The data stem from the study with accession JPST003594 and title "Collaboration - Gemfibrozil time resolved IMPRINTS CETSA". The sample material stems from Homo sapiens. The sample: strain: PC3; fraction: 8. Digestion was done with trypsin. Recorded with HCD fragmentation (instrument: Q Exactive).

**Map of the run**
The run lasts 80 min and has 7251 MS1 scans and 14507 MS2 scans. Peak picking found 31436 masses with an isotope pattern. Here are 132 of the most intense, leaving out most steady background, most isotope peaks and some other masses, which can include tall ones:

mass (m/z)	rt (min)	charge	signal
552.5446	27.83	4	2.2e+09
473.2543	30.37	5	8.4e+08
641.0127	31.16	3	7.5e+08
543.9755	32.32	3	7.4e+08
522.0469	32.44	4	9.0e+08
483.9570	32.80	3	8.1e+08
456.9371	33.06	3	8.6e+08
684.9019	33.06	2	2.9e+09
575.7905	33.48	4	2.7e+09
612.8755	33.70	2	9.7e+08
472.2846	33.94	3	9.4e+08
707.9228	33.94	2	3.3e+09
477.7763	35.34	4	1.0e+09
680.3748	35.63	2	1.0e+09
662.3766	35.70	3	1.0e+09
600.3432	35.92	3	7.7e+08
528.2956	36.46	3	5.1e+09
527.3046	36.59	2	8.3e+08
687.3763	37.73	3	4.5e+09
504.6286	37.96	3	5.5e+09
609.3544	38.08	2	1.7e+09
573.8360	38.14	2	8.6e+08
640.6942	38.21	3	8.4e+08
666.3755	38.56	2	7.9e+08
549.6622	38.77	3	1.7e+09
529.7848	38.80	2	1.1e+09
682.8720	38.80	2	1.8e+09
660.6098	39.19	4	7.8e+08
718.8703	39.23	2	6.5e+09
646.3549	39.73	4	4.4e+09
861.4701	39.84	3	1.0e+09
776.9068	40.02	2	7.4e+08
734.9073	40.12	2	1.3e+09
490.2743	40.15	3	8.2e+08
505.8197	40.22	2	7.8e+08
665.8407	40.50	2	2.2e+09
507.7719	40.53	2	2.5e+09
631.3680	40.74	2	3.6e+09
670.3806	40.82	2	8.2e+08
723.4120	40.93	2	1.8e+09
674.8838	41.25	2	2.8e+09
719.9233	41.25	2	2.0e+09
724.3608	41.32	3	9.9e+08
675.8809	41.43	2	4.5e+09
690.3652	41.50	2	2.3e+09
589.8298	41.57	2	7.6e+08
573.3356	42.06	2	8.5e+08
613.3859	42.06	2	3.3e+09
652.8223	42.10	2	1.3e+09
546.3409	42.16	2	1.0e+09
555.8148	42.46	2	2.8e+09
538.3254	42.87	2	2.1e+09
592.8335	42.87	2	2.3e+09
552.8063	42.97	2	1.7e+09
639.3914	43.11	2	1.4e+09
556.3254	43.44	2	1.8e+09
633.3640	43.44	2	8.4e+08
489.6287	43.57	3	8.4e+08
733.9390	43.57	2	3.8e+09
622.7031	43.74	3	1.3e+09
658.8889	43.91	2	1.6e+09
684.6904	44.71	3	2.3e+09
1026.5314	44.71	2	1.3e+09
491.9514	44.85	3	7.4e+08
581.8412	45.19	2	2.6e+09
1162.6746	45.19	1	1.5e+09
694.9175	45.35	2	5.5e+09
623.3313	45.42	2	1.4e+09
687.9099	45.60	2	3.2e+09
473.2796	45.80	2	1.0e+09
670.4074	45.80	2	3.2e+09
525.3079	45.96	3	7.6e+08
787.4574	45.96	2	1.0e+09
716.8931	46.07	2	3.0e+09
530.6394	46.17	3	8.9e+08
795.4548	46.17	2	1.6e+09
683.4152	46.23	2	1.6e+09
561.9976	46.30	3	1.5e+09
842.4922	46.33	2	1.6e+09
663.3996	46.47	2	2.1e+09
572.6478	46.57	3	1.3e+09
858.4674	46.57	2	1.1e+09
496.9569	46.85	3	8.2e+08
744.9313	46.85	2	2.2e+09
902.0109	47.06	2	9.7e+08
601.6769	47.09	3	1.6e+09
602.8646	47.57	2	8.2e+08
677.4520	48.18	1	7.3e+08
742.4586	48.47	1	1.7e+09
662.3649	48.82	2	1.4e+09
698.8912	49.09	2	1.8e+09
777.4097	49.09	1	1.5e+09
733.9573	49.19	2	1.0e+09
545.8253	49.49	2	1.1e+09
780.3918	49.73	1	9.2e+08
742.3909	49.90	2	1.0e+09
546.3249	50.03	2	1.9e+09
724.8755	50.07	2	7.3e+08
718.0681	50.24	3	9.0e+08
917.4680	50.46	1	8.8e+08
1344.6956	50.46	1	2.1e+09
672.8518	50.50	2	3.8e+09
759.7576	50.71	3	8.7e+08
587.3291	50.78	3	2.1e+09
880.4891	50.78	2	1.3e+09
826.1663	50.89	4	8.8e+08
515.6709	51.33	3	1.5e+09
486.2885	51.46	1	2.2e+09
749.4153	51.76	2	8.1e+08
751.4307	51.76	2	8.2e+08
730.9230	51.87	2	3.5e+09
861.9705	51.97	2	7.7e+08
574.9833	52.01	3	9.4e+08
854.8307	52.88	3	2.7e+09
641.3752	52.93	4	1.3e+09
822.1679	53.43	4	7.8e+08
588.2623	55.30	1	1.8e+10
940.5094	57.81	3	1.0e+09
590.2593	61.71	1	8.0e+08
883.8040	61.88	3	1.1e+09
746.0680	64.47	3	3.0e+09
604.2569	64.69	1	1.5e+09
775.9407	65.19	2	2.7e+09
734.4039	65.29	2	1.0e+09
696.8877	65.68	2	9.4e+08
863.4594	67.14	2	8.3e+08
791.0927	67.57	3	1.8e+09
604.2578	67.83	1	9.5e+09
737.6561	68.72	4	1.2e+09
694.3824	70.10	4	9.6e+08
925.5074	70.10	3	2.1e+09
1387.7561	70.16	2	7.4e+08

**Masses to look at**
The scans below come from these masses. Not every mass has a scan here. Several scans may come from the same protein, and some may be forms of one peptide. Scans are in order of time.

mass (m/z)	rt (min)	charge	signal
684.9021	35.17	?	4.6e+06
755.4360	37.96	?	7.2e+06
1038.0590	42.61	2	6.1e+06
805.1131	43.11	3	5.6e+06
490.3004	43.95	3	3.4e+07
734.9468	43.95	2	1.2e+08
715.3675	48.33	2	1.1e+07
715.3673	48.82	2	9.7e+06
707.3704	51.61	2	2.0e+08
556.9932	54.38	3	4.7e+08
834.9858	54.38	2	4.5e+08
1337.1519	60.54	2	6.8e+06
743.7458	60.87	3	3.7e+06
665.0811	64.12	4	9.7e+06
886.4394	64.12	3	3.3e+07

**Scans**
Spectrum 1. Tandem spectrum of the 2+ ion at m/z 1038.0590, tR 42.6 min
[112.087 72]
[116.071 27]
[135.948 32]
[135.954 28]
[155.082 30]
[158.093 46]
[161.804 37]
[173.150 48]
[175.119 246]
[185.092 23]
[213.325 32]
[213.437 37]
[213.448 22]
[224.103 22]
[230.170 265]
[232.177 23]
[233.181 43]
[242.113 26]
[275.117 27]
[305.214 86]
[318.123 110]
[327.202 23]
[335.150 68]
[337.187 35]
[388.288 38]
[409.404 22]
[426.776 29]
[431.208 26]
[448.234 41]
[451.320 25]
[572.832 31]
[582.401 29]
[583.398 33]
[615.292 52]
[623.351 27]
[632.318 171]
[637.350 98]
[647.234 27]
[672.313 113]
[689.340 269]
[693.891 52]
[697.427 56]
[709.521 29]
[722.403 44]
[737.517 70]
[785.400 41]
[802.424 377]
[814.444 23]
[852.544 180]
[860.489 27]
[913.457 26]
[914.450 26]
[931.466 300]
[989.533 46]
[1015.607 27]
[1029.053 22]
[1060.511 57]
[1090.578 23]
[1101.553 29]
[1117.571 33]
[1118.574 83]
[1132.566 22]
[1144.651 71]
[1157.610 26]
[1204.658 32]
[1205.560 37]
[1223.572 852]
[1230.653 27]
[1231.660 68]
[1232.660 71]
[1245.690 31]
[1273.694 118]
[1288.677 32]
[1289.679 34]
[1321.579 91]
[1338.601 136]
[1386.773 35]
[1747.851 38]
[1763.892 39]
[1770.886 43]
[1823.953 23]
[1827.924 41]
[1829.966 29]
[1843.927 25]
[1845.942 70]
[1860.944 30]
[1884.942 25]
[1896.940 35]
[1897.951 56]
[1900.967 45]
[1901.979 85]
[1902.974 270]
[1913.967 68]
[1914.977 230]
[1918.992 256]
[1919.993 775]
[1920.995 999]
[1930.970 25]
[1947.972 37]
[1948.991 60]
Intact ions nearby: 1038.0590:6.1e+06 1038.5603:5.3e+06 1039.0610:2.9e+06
Proposed peptides: {"[+304.2071]-K[+304.2071]DYEEIGPSIC[+57.0215]R": "99%"}
Interpreted peaks: 175.119 -> y1 +R; 335.150 -> y2 +C[+57.0215]; 448.234 -> y3 +I; 632.318 -> y5 +PS; 689.340 -> y6 +G; 802.424 -> y7 +I; 931.466 -> y8 +E; 1060.511 -> y9 +E; 1223.572 -> y10 +Y; 1338.601 -> y11 +D; 737.517 -> b1 +[+304.2071]-K[+304.2071]; 852.544 -> b2 +D; 1015.607 -> b3 +Y; 1144.651 -> b4 +E; 1273.694 -> b5 +E; 1386.773 -> b6 +I; 693.891 -> b6^2; 722.403 -> b7^2 +G; 814.444 -> b9^2 +PS; 158.093 -> y1-17; 318.123 -> y2-17; 431.208 -> y3-17; 615.292 -> y5-17; 672.313 -> y6-17; 785.400 -> y7-17; 913.457 -> y8-18; 1205.560 -> y10-18; 1321.579 -> y11-17; 709.521 -> a1; 1245.690 -> a5; 1029.053 -> parent-18^2; 155.082 -> int(GP); 185.092 -> int(PS); 224.103 -> int(GPS-18); 242.113 -> int(GPS); 112.087 -> R-17 immonium; 305.214 -> tag ion

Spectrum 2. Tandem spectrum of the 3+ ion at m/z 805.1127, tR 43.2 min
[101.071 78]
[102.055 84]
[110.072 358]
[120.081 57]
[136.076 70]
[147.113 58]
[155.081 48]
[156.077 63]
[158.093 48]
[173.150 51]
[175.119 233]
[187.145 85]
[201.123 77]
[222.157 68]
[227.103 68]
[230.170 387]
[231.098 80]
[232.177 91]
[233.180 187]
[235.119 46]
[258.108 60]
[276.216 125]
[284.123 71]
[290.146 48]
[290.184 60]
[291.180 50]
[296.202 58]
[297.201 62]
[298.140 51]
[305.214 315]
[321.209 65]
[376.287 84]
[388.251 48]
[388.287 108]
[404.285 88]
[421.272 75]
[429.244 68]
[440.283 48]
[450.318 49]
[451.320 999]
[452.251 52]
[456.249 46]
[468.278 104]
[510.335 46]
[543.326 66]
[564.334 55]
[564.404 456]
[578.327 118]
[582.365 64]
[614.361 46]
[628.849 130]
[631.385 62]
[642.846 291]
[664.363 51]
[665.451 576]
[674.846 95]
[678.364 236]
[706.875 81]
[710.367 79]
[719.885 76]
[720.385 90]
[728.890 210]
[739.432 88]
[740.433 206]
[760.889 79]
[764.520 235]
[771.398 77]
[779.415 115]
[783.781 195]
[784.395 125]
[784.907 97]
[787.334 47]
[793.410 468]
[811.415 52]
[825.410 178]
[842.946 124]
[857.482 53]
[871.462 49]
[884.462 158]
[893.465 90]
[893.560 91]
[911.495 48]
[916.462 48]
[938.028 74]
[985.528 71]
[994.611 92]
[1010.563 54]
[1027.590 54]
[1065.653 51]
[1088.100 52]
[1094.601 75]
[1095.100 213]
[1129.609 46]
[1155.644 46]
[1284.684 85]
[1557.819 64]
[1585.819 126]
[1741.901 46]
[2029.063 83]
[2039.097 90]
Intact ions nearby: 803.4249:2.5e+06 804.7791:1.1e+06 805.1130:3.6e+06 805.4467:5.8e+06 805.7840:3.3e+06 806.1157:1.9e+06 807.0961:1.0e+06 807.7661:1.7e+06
Proposed peptides: {"[+304.2071]-M[+15.9949]SRPEAVQEATEVTLK[+304.2071]": "99%"}
Interpreted peaks: 451.320 -> y1 +K[+304.2071]; 564.404 -> y2 +L; 665.451 -> y3 +T; 764.520 -> y4 +V; 893.560 -> y5 +E; 994.611 -> y6 +T; 1065.653 -> y7 +A; 938.028 -> y14^2; 452.251 -> b1 +[+304.2071]-M[+15.9949]; 674.846 -> b9^2; 710.367 -> b10^2 +A; 760.889 -> b11^2 +T; 825.410 -> b12^2 +E; 631.385 -> b3-64; 857.482 -> b5-64; 1027.590 -> b7-64; 1155.644 -> b8-64; 1284.684 -> b9-64; 1585.819 -> b12-64; 916.462 -> b14-18^2; 783.781 -> parent-64^3; 298.140 -> int(PEA); 101.071 -> Q immonium; 102.055 -> E immonium; 305.214 -> tag ion

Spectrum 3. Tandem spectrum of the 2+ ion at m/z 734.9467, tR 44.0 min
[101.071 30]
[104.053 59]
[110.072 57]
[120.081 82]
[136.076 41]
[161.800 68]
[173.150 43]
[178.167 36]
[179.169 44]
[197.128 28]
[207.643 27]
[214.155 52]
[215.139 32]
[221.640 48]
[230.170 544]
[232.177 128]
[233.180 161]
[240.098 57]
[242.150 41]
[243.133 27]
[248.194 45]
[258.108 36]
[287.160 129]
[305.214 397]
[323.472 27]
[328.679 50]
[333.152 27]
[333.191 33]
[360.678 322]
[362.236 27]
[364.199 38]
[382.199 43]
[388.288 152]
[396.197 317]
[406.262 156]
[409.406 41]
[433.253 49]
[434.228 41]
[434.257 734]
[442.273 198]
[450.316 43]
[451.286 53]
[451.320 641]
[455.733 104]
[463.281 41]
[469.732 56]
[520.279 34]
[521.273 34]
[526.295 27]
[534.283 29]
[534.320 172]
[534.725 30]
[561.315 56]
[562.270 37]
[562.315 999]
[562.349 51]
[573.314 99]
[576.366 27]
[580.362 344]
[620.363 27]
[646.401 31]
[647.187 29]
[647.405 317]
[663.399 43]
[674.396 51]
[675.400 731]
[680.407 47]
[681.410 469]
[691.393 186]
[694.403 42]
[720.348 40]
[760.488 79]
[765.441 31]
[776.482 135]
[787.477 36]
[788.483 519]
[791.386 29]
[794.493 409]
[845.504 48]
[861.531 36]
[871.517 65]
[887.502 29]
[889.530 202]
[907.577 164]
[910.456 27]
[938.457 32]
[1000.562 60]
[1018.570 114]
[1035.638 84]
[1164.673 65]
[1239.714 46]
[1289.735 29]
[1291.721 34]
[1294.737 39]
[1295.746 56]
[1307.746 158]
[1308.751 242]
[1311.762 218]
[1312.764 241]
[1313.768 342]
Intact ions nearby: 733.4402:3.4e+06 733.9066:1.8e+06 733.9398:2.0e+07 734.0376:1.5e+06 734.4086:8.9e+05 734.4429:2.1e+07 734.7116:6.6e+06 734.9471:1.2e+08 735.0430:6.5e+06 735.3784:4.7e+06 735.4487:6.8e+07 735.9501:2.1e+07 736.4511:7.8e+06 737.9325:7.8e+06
Proposed peptides: {"[+304.2071]-EQILTEK[+304.2071]": "99%"}
Interpreted peaks: 451.320 -> y1 +K[+304.2071]; 580.362 -> y2 +E; 681.410 -> y3 +T; 794.493 -> y4 +L; 907.577 -> y5 +I; 1035.638 -> y6 +Q; 434.257 -> b1 +[+304.2071]-E; 562.315 -> b2 +Q; 675.400 -> b3 +I; 788.483 -> b4 +L; 889.530 -> b5 +T; 1018.570 -> b6 +E; 562.349 -> y2-18; 663.399 -> y3-18; 776.482 -> y4-18; 871.517 -> b5-18; 1000.562 -> b6-18; 406.262 -> a1; 534.320 -> a2; 647.405 -> a3; 760.488 -> a4; 861.531 -> a5; 197.128 -> int(LT-18); 214.155 -> int(QI-28); 215.139 -> int(LT); 242.150 -> int(QI); 101.071 -> Q immonium; 305.214 -> tag ion

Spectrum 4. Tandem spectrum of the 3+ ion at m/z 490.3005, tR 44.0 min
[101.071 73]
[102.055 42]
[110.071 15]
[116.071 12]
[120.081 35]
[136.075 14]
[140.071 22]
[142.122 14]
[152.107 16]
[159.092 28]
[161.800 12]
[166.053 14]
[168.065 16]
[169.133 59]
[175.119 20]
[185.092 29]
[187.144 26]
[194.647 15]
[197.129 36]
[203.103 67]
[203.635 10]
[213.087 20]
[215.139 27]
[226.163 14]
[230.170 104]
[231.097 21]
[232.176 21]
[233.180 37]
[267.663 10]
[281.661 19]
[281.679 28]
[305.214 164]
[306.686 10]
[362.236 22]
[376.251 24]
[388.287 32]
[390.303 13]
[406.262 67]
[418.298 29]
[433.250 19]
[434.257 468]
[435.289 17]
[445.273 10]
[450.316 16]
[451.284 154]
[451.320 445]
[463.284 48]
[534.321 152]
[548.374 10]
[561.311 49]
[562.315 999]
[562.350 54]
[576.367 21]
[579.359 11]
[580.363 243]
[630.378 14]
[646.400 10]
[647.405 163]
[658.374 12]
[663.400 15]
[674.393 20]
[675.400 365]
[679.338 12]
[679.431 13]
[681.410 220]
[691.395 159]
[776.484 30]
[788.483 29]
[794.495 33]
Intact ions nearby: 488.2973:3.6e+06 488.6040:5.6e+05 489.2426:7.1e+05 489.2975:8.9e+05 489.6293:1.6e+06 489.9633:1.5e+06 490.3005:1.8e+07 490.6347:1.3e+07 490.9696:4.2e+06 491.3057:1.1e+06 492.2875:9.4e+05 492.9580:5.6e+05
Same neutral mass as scan 3, in a different charge state and at about the same time. Shared peaks include that scan's b1, b2, b3, b4, y1, y2, y3 and y4.
Proposed peptides: {"[+304.2071]-EQILTEK[+304.2071]": "99%"}
Interpreted peaks: 451.320 -> y1 +K[+304.2071]; 226.163 -> y1^2; 580.363 -> y2 +E; 681.410 -> y3 +T; 794.495 -> y4 +L; 434.257 -> b1 +[+304.2071]-E; 562.315 -> b2 +Q; 675.400 -> b3 +I; 788.483 -> b4 +L; 562.350 -> y2-18; 281.679 -> y2-18^2; 663.400 -> y3-18; 776.484 -> y4-18; 658.374 -> b3-17; 406.262 -> a1; 534.321 -> a2; 647.405 -> a3; 187.144 -> int(LT-28); 197.129 -> int(LT-18); 203.103 -> int(TE-28); 213.087 -> int(TE-18); 215.139 -> int(LT); 231.097 -> int(TE); 101.071 -> Q immonium; 102.055 -> E immonium; 305.214 -> tag ion

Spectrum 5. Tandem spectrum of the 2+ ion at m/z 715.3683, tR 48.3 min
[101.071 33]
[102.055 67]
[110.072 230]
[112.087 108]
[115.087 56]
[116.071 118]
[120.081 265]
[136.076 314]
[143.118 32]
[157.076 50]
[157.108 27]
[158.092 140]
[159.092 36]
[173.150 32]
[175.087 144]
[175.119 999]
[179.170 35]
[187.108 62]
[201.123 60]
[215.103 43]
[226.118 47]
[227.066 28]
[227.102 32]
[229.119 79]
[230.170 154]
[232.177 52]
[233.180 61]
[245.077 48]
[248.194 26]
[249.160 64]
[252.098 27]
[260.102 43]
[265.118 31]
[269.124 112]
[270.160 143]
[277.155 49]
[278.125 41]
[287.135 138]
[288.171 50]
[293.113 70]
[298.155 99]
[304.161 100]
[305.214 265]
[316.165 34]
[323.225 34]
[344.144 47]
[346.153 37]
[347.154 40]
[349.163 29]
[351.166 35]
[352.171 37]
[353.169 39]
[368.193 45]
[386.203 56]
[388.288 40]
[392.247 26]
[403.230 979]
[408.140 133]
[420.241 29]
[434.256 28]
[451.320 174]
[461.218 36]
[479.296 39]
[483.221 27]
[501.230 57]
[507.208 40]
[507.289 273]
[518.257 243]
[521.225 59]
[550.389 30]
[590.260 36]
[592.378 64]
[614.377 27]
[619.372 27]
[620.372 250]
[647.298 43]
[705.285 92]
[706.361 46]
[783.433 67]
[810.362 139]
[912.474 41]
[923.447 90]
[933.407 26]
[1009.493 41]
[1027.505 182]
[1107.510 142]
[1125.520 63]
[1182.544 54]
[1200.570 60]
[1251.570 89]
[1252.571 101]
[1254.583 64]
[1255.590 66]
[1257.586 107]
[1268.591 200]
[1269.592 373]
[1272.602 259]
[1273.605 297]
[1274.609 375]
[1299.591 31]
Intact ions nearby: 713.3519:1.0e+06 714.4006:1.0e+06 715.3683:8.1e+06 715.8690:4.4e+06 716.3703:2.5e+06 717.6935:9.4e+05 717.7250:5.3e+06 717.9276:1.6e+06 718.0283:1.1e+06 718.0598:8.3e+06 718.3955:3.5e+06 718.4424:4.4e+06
Proposed peptides: {"[+304.2071]-W[+15.9949]IYEDVER": "90%"}
Interpreted peaks: 175.119 -> y1 +R; 304.161 -> y2 +E; 403.230 -> y3 +V; 518.257 -> y4 +D; 647.298 -> y5 +E; 810.362 -> y6 +Y; 923.447 -> y7 +I; 507.289 -> b1 +[+304.2071]-W[+15.9949]; 620.372 -> b2 +I; 783.433 -> b3 +Y; 912.474 -> b4 +E; 1027.505 -> b5 +D; 157.108 -> y1-18; 158.092 -> y1-17; 287.135 -> y2-17; 386.203 -> y3-17; 501.230 -> y4-17; 1009.493 -> b5-18; 479.296 -> a1; 592.378 -> a2; 706.361 -> parent-18^2; 187.108 -> int(DV-28); 201.123 -> int(VE-28); 215.103 -> int(DV); 227.066 -> int(ED-18); 229.119 -> int(VE); 245.077 -> int(ED); 249.160 -> int(IY-28); 265.118 -> int(YE-28); 277.155 -> int(IY); 293.113 -> int(YE); 344.144 -> int(EDV); 408.140 -> int(YED); 507.208 -> int(YEDV); 521.225 -> int(IYED); 102.055 -> E immonium; 112.087 -> R-17 immonium; 136.076 -> Y immonium; 159.092 -> W immonium; 305.214 -> tag ion

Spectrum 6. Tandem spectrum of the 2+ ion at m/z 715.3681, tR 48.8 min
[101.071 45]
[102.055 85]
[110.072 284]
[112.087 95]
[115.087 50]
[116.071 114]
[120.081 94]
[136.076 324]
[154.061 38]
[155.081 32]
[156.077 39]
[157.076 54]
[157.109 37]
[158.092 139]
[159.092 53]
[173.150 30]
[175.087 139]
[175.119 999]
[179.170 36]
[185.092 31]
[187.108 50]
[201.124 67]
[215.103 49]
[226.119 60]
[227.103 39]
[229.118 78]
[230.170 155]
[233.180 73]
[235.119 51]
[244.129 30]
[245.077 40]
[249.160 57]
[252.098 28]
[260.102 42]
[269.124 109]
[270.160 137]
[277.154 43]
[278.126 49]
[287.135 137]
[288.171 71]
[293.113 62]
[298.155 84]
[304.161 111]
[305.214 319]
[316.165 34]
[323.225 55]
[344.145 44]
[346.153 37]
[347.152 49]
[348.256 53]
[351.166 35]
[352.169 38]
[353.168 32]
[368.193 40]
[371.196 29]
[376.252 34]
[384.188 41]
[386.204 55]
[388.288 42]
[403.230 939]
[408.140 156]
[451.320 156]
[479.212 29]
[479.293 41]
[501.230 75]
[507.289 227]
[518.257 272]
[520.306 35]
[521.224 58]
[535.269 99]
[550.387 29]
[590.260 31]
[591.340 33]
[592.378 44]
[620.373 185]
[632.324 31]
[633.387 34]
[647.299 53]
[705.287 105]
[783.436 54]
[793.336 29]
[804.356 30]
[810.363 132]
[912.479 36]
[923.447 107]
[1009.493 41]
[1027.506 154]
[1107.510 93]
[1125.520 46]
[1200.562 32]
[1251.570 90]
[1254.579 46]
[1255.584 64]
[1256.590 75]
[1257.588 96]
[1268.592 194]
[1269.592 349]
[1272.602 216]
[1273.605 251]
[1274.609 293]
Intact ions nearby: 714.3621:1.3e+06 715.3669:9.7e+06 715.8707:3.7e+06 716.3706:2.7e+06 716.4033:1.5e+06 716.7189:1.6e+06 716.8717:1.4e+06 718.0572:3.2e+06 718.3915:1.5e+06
The same precursor as scan 5. Shared peaks include scan 5's b5, y1, y2, y3, y4, y5, y6 and y7.
Proposed peptides: {"[+304.2071]-W[+15.9949]IYEDVER": "90%"}
Interpreted peaks: 175.119 -> y1 +R; 304.161 -> y2 +E; 403.230 -> y3 +V; 518.257 -> y4 +D; 647.299 -> y5 +E; 810.363 -> y6 +Y; 923.447 -> y7 +I; 507.289 -> b1 +[+304.2071]-W[+15.9949]; 620.373 -> b2 +I; 783.436 -> b3 +Y; 912.479 -> b4 +E; 1027.506 -> b5 +D; 157.109 -> y1-18; 158.092 -> y1-17; 287.135 -> y2-17; 386.204 -> y3-17; 501.230 -> y4-17; 793.336 -> y6-17; 1009.493 -> b5-18; 479.293 -> a1; 592.378 -> a2; 187.108 -> int(DV-28); 201.124 -> int(VE-28); 215.103 -> int(DV); 229.118 -> int(VE); 245.077 -> int(ED); 249.160 -> int(IY-28); 277.154 -> int(IY); 293.113 -> int(YE); 344.145 -> int(EDV); 408.140 -> int(YED); 521.224 -> int(IYED); 102.055 -> E immonium; 112.087 -> R-17 immonium; 136.076 -> Y immonium; 159.092 -> W immonium; 305.214 -> tag ion

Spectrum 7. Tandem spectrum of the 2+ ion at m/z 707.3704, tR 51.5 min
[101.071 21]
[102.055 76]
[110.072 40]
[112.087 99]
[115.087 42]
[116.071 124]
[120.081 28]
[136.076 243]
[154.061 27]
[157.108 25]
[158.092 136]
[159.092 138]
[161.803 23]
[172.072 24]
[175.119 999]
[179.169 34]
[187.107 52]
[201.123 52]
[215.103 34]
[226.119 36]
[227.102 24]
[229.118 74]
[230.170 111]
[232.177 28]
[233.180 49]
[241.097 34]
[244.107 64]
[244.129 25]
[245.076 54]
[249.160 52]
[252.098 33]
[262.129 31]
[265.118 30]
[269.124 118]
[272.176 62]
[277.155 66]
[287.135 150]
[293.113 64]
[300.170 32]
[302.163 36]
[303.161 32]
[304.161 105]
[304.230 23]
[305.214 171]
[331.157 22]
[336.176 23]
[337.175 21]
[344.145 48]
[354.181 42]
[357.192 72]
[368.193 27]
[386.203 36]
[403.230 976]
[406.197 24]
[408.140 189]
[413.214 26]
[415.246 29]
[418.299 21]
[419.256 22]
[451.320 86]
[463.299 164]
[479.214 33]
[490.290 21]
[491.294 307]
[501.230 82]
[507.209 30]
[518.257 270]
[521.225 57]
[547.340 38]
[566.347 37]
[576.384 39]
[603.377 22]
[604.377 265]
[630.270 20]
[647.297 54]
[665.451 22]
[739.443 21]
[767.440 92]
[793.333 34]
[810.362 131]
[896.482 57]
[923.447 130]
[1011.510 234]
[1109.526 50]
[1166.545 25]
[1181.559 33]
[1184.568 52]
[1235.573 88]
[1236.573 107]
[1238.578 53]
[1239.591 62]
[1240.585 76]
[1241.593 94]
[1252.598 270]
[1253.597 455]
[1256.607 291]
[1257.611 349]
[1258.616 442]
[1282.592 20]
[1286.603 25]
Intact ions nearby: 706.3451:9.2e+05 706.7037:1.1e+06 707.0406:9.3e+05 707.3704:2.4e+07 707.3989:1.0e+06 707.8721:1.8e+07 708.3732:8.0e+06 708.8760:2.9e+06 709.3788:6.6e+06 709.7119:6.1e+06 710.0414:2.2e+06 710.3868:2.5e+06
Relative to scan 6, the neutral mass is about 16.00 Da lighter. Recurring here: that scan's y1, y2, y3, y4, y5, y6 and y7. Shifted by that mass: scan 6's b1 to 491.294, b2 to 604.377, b3 to 767.440, b4 to 896.482, b5 to 1011.510.
Proposed peptides: {"[+304.2071]-WIYEDVER": "99%"}
Interpreted peaks: 175.119 -> y1 +R; 304.161 -> y2 +E; 403.230 -> y3 +V; 518.257 -> y4 +D; 647.297 -> y5 +E; 810.362 -> y6 +Y; 923.447 -> y7 +I; 491.294 -> b1 +[+304.2071]-W; 604.377 -> b2 +I; 767.440 -> b3 +Y; 896.482 -> b4 +E; 1011.510 -> b5 +D; 157.108 -> y1-18; 158.092 -> y1-17; 287.135 -> y2-17; 386.203 -> y3-17; 501.230 -> y4-17; 630.270 -> y5-17; 793.333 -> y6-17; 463.299 -> a1; 576.384 -> a2; 739.443 -> a3; 187.107 -> int(DV-28); 201.123 -> int(VE-28); 215.103 -> int(DV); 229.118 -> int(VE); 245.076 -> int(ED); 249.160 -> int(IY-28); 265.118 -> int(YE-28); 277.155 -> int(IY); 293.113 -> int(YE); 344.145 -> int(EDV); 406.197 -> int(IYE); 408.140 -> int(YED); 507.209 -> int(YEDV); 521.225 -> int(IYED); 102.055 -> E immonium; 112.087 -> R-17 immonium; 136.076 -> Y immonium; 159.092 -> W immonium; 305.214 -> tag ion

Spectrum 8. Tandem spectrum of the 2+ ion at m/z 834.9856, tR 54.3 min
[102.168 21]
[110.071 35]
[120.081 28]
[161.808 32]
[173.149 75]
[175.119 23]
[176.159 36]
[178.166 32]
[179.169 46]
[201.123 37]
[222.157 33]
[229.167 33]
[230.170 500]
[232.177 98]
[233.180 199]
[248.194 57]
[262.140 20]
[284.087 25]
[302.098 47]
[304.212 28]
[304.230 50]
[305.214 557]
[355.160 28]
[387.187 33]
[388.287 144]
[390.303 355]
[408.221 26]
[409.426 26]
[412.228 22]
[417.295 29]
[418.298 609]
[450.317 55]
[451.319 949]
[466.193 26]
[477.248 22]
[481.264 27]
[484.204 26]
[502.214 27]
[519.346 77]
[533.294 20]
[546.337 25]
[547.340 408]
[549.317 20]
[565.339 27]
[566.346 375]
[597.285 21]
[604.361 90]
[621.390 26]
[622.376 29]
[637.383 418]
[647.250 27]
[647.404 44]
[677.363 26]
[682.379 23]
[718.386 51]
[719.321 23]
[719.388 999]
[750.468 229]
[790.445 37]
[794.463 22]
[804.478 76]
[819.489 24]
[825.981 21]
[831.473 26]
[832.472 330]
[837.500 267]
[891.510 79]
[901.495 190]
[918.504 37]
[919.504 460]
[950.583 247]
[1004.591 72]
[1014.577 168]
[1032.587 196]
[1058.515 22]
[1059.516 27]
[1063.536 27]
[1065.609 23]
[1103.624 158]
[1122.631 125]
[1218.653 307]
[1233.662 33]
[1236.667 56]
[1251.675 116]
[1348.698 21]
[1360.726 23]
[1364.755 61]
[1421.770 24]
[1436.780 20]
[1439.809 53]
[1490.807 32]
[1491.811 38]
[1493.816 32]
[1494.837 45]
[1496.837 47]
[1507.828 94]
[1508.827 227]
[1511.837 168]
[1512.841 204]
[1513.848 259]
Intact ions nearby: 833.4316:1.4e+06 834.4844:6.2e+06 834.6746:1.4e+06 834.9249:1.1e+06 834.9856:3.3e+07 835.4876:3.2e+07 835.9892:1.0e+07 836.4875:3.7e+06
Proposed peptides: {"[+304.2071]-LEGDLSLADK[+304.2071]": "99%"}
Interpreted peaks: 451.319 -> y1 +K[+304.2071]; 566.346 -> y2 +D; 637.383 -> y3 +A; 750.468 -> y4 +L; 837.500 -> y5 +S; 950.583 -> y6 +L; 1065.609 -> y7 +D; 1122.631 -> y8 +G; 1251.675 -> y9 +E; 418.298 -> b1 +[+304.2071]-L; 547.340 -> b2 +E; 604.361 -> b3 +G; 719.388 -> b4 +D; 832.472 -> b5 +L; 919.504 -> b6 +S; 1032.587 -> b7 +L; 1103.624 -> b8 +A; 1218.653 -> b9 +D; 549.317 -> y2-17; 819.489 -> y5-18; 1233.662 -> y9-18; 901.495 -> b6-18; 1014.577 -> b7-18; 390.303 -> a1; 519.346 -> a2; 804.478 -> a5; 891.510 -> a6; 1004.591 -> a7; 825.981 -> parent-18^2; 201.123 -> int(LS); 284.087 -> int(EGD-18); 302.098 -> int(EGD); 387.187 -> int(SLAD); 305.214 -> tag ion

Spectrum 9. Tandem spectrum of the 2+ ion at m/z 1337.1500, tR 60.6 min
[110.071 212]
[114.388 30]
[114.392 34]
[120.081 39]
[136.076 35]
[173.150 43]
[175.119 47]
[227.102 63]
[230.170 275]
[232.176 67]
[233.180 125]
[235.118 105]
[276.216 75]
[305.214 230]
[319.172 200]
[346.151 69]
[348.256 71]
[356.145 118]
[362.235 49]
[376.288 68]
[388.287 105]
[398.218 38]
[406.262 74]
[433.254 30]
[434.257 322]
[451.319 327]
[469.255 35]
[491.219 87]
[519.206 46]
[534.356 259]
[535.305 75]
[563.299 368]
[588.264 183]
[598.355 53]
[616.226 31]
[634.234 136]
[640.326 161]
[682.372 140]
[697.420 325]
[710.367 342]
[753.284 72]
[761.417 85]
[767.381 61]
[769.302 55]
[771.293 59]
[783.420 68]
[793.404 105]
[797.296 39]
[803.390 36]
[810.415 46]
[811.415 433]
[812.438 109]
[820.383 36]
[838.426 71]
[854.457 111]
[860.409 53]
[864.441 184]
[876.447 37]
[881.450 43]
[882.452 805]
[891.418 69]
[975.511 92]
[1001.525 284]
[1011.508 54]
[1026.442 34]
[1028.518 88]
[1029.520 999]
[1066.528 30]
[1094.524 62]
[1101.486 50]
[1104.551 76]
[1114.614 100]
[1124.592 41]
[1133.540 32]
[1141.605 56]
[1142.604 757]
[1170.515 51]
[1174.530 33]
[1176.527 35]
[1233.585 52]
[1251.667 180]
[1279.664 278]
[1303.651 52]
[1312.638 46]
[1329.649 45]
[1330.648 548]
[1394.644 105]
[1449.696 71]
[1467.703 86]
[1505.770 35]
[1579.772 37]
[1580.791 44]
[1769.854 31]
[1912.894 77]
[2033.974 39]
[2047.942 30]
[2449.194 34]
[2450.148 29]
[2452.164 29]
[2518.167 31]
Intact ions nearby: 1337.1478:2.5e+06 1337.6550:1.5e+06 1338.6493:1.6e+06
Proposed peptides: {"[+304.2071]-EEFTAFLHPEEYDYM[+15.9949]K[+304.2071]": "99%"}
Interpreted peaks: 451.319 -> y1 +K[+304.2071]; 598.355 -> y2 +M[+15.9949]; 761.417 -> y3 +Y; 876.447 -> y4 +D; 1394.644 -> y8; 434.257 -> b1 +[+304.2071]-E; 563.299 -> b2 +E; 710.367 -> b3 +F; 811.415 -> b4 +T; 882.452 -> b5 +A; 1029.520 -> b6 +F; 1142.604 -> b7 +L; 1279.664 -> b8 +H; 1505.770 -> b10 +PE; 1912.894 -> b13 +EYD; 534.356 -> y2-64; 697.420 -> y3-64; 975.511 -> y5-64; 1104.551 -> y6-64; 1330.648 -> y8-64; 1467.703 -> y9-64; 1580.791 -> y10-64; 793.404 -> b4-18; 864.441 -> b5-18; 1011.508 -> b6-18; 1124.592 -> b7-18; 406.262 -> a1; 535.305 -> a2; 682.372 -> a3; 783.420 -> a4; 854.457 -> a5; 1001.525 -> a6; 1114.614 -> a7; 1251.667 -> a8; 227.102 -> int(PE); 235.118 -> int(HP); 356.145 -> int(PEE); 398.218 -> int(FLH); 469.255 -> int(AFLH); 519.206 -> int(PEEY); 634.234 -> int(PEEYD); 797.296 -> int(PEEYDY); 110.071 -> H immonium; 120.081 -> F immonium; 136.076 -> Y immonium; 305.214 -> tag ion

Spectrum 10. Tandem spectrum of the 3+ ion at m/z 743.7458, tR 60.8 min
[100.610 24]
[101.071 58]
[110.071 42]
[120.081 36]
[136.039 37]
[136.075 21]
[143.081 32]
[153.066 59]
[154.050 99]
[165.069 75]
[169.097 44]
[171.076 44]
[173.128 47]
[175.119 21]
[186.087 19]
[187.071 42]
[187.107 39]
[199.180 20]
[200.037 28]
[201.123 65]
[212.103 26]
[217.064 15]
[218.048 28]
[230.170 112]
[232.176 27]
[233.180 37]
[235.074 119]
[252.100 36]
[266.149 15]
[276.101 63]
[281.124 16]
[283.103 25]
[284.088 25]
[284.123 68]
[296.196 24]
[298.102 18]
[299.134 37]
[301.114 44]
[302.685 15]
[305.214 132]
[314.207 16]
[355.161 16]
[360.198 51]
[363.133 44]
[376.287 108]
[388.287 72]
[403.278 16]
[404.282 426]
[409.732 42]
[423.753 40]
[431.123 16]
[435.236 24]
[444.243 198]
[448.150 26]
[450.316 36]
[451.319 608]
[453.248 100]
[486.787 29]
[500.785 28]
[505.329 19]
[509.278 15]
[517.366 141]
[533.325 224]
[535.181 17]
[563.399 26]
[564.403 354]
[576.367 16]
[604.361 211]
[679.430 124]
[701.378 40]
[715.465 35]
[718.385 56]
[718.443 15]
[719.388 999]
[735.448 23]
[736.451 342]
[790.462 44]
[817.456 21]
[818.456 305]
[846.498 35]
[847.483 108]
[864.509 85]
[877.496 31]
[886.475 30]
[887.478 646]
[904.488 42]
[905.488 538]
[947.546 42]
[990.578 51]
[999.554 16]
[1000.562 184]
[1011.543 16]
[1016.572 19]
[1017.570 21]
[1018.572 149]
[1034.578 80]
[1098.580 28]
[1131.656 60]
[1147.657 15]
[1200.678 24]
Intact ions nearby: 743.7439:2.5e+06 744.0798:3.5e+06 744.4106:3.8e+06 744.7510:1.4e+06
Proposed peptides: {"[+304.2071]-VEADVSLLSM[+15.9949]QGDLK[+304.2071]": "99%"}
Interpreted peaks: 451.319 -> y1 +K[+304.2071]; 564.403 -> y2 +L; 679.430 -> y3 +D; 736.451 -> y4 +G; 864.509 -> y5 +Q; 1011.543 -> y6 +M[+15.9949]; 1098.580 -> y7 +S; 404.282 -> b1 +[+304.2071]-V; 533.325 -> b2 +E; 604.361 -> b3 +A; 719.388 -> b4 +D; 818.456 -> b5 +V; 905.488 -> b6 +S; 1018.572 -> b7 +L; 1131.656 -> b8 +L; 718.443 -> y4-18; 846.498 -> y5-18; 847.483 -> y5-17; 423.753 -> y5-18^2; 947.546 -> y6-64; 1034.578 -> y7-64; 1147.657 -> y8-64; 701.378 -> b4-18; 887.478 -> b6-18; 1000.562 -> b7-18; 1200.678 -> b9-18; 376.287 -> a1; 505.329 -> a2; 576.367 -> a3; 790.462 -> a5; 877.496 -> a6; 990.578 -> a7; 169.097 -> int(VS-18); 173.128 -> int(SL-28); 186.087 -> int(QG); 187.071 -> int(AD); 187.107 -> int(VS); 201.123 -> int(SL); 217.064 -> int(SM[+15.9949]-18); 235.074 -> int(SM[+15.9949]); 276.101 -> int(M[+15.9949]Q); 296.196 -> int(SLL-18); 301.114 -> int(QGD); 314.207 -> int(SLL); 363.133 -> int(SM[+15.9949]Q); 448.150 -> int(M[+15.9949]QGD); 101.071 -> Q immonium; 305.214 -> tag ion

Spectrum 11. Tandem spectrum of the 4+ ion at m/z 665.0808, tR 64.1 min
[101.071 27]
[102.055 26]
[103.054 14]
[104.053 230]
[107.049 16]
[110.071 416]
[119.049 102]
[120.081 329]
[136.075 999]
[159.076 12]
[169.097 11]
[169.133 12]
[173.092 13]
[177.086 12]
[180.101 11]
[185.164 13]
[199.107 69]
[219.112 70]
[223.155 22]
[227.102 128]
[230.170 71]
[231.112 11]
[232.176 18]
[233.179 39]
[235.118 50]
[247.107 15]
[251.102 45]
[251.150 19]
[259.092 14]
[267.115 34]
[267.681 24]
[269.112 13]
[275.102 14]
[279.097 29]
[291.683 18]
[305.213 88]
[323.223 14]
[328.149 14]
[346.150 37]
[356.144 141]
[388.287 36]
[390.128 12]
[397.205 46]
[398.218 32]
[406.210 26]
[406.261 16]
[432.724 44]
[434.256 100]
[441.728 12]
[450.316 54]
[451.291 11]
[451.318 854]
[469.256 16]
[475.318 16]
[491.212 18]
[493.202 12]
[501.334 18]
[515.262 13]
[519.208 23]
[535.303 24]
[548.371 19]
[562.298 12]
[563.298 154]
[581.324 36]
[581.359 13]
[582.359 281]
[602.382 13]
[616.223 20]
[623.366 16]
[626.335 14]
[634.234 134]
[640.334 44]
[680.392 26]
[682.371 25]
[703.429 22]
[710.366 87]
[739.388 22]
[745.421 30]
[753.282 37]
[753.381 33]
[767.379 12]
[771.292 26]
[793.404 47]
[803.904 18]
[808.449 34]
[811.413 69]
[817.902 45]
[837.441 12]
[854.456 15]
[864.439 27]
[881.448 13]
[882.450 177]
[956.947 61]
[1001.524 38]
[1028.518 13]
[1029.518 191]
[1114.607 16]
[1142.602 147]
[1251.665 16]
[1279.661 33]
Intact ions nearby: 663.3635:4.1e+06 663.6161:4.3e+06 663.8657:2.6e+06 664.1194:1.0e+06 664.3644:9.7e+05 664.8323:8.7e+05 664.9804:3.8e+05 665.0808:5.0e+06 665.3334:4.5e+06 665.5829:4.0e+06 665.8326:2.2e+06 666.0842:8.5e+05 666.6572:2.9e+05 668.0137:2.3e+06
Relative to scan 9, the neutral mass is about 15.99 Da lighter. Shared peaks include scan 9's b2, b3, b4, b5, b6, b7, b8 and y1. Shifted by that mass: scan 9's y2 to 582.359, y3 to 745.421.
Proposed peptides: {"[+304.2071]-EEFTAFLHPEEYDYMK[+304.2071]": "99%"}
Interpreted peaks: 451.318 -> y1 +K[+304.2071]; 582.359 -> y2 +M; 291.683 -> y2^2; 745.421 -> y3 +Y; 434.256 -> b1 +[+304.2071]-E; 563.298 -> b2 +E; 710.366 -> b3 +F; 811.413 -> b4 +T; 882.450 -> b5 +A; 1029.518 -> b6 +F; 1142.602 -> b7 +L; 1279.661 -> b8 +H; 640.334 -> b8^2; 753.381 -> b10^2 +PE; 817.902 -> b11^2 +E; 956.947 -> b13^2 +YD; 793.404 -> b4-18; 864.439 -> b5-18; 406.261 -> a1; 535.303 -> a2; 682.371 -> a3; 854.456 -> a5; 1001.524 -> a6; 1114.607 -> a7; 1251.665 -> a8; 173.092 -> int(TA); 199.107 -> int(PE-28); 219.112 -> int(AF); 223.155 -> int(LH-28); 227.102 -> int(PE); 235.118 -> int(HP); 251.102 -> int(YD-28); 251.150 -> int(LH); 259.092 -> int(EE); 279.097 -> int(YD); 356.144 -> int(PEE); 398.218 -> int(FLH); 469.256 -> int(AFLH); 493.202 -> int(HPEE); 519.208 -> int(PEEY); 634.234 -> int(PEEYD); 102.055 -> E immonium; 104.053 -> M immonium; 110.071 -> H immonium; 120.081 -> F immonium; 136.075 -> Y immonium; 305.213 -> tag ion

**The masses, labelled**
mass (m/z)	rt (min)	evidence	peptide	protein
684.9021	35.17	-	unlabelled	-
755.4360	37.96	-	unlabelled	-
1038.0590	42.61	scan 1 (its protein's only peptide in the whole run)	[+304.2071]-K[+304.2071]DYEEIGPSIC[+57.0215]R	ACTR3 (rests on one peptide)
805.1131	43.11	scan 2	[+304.2071]-M[+15.9949]SRPEAVQEATEVTLK[+304.2071]	AHNAK2
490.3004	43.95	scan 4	[+304.2071]-EQILTEK[+304.2071]	AHNAK2
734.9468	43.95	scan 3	[+304.2071]-EQILTEK[+304.2071]	AHNAK2
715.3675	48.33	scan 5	[+304.2071]-W[+15.9949]IYEDVER	CALU
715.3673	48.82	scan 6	[+304.2071]-W[+15.9949]IYEDVER	CALU
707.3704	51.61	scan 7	[+304.2071]-WIYEDVER	CALU
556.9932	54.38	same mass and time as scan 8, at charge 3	[+304.2071]-LEGDLSLADK[+304.2071]	AHNAK2
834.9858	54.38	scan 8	[+304.2071]-LEGDLSLADK[+304.2071]	AHNAK2
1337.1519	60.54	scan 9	[+304.2071]-EEFTAFLHPEEYDYM[+15.9949]K[+304.2071]	CALU
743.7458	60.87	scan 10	[+304.2071]-VEADVSLLSM[+15.9949]QGDLK[+304.2071]	AHNAK2
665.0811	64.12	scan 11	[+304.2071]-EEFTAFLHPEEYDYMK[+304.2071]	CALU
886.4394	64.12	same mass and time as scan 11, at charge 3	[+304.2071]-EEFTAFLHPEEYDYMK[+304.2071]	CALU

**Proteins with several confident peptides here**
- Scans 2, 3, 4, 8 and 10: 4 peptides of Protein AHNAK2 (AHNAK2, Q8IVF2). These scans cover residues 101-116, 660-666, 705-719 and 815-824 of its 5795 residues.
- Scans 5, 6, 7, 9 and 11: 2 peptides of Calumenin (CALU, O43852). These scans cover residues 104-111 and 174-189 of its 315 residues.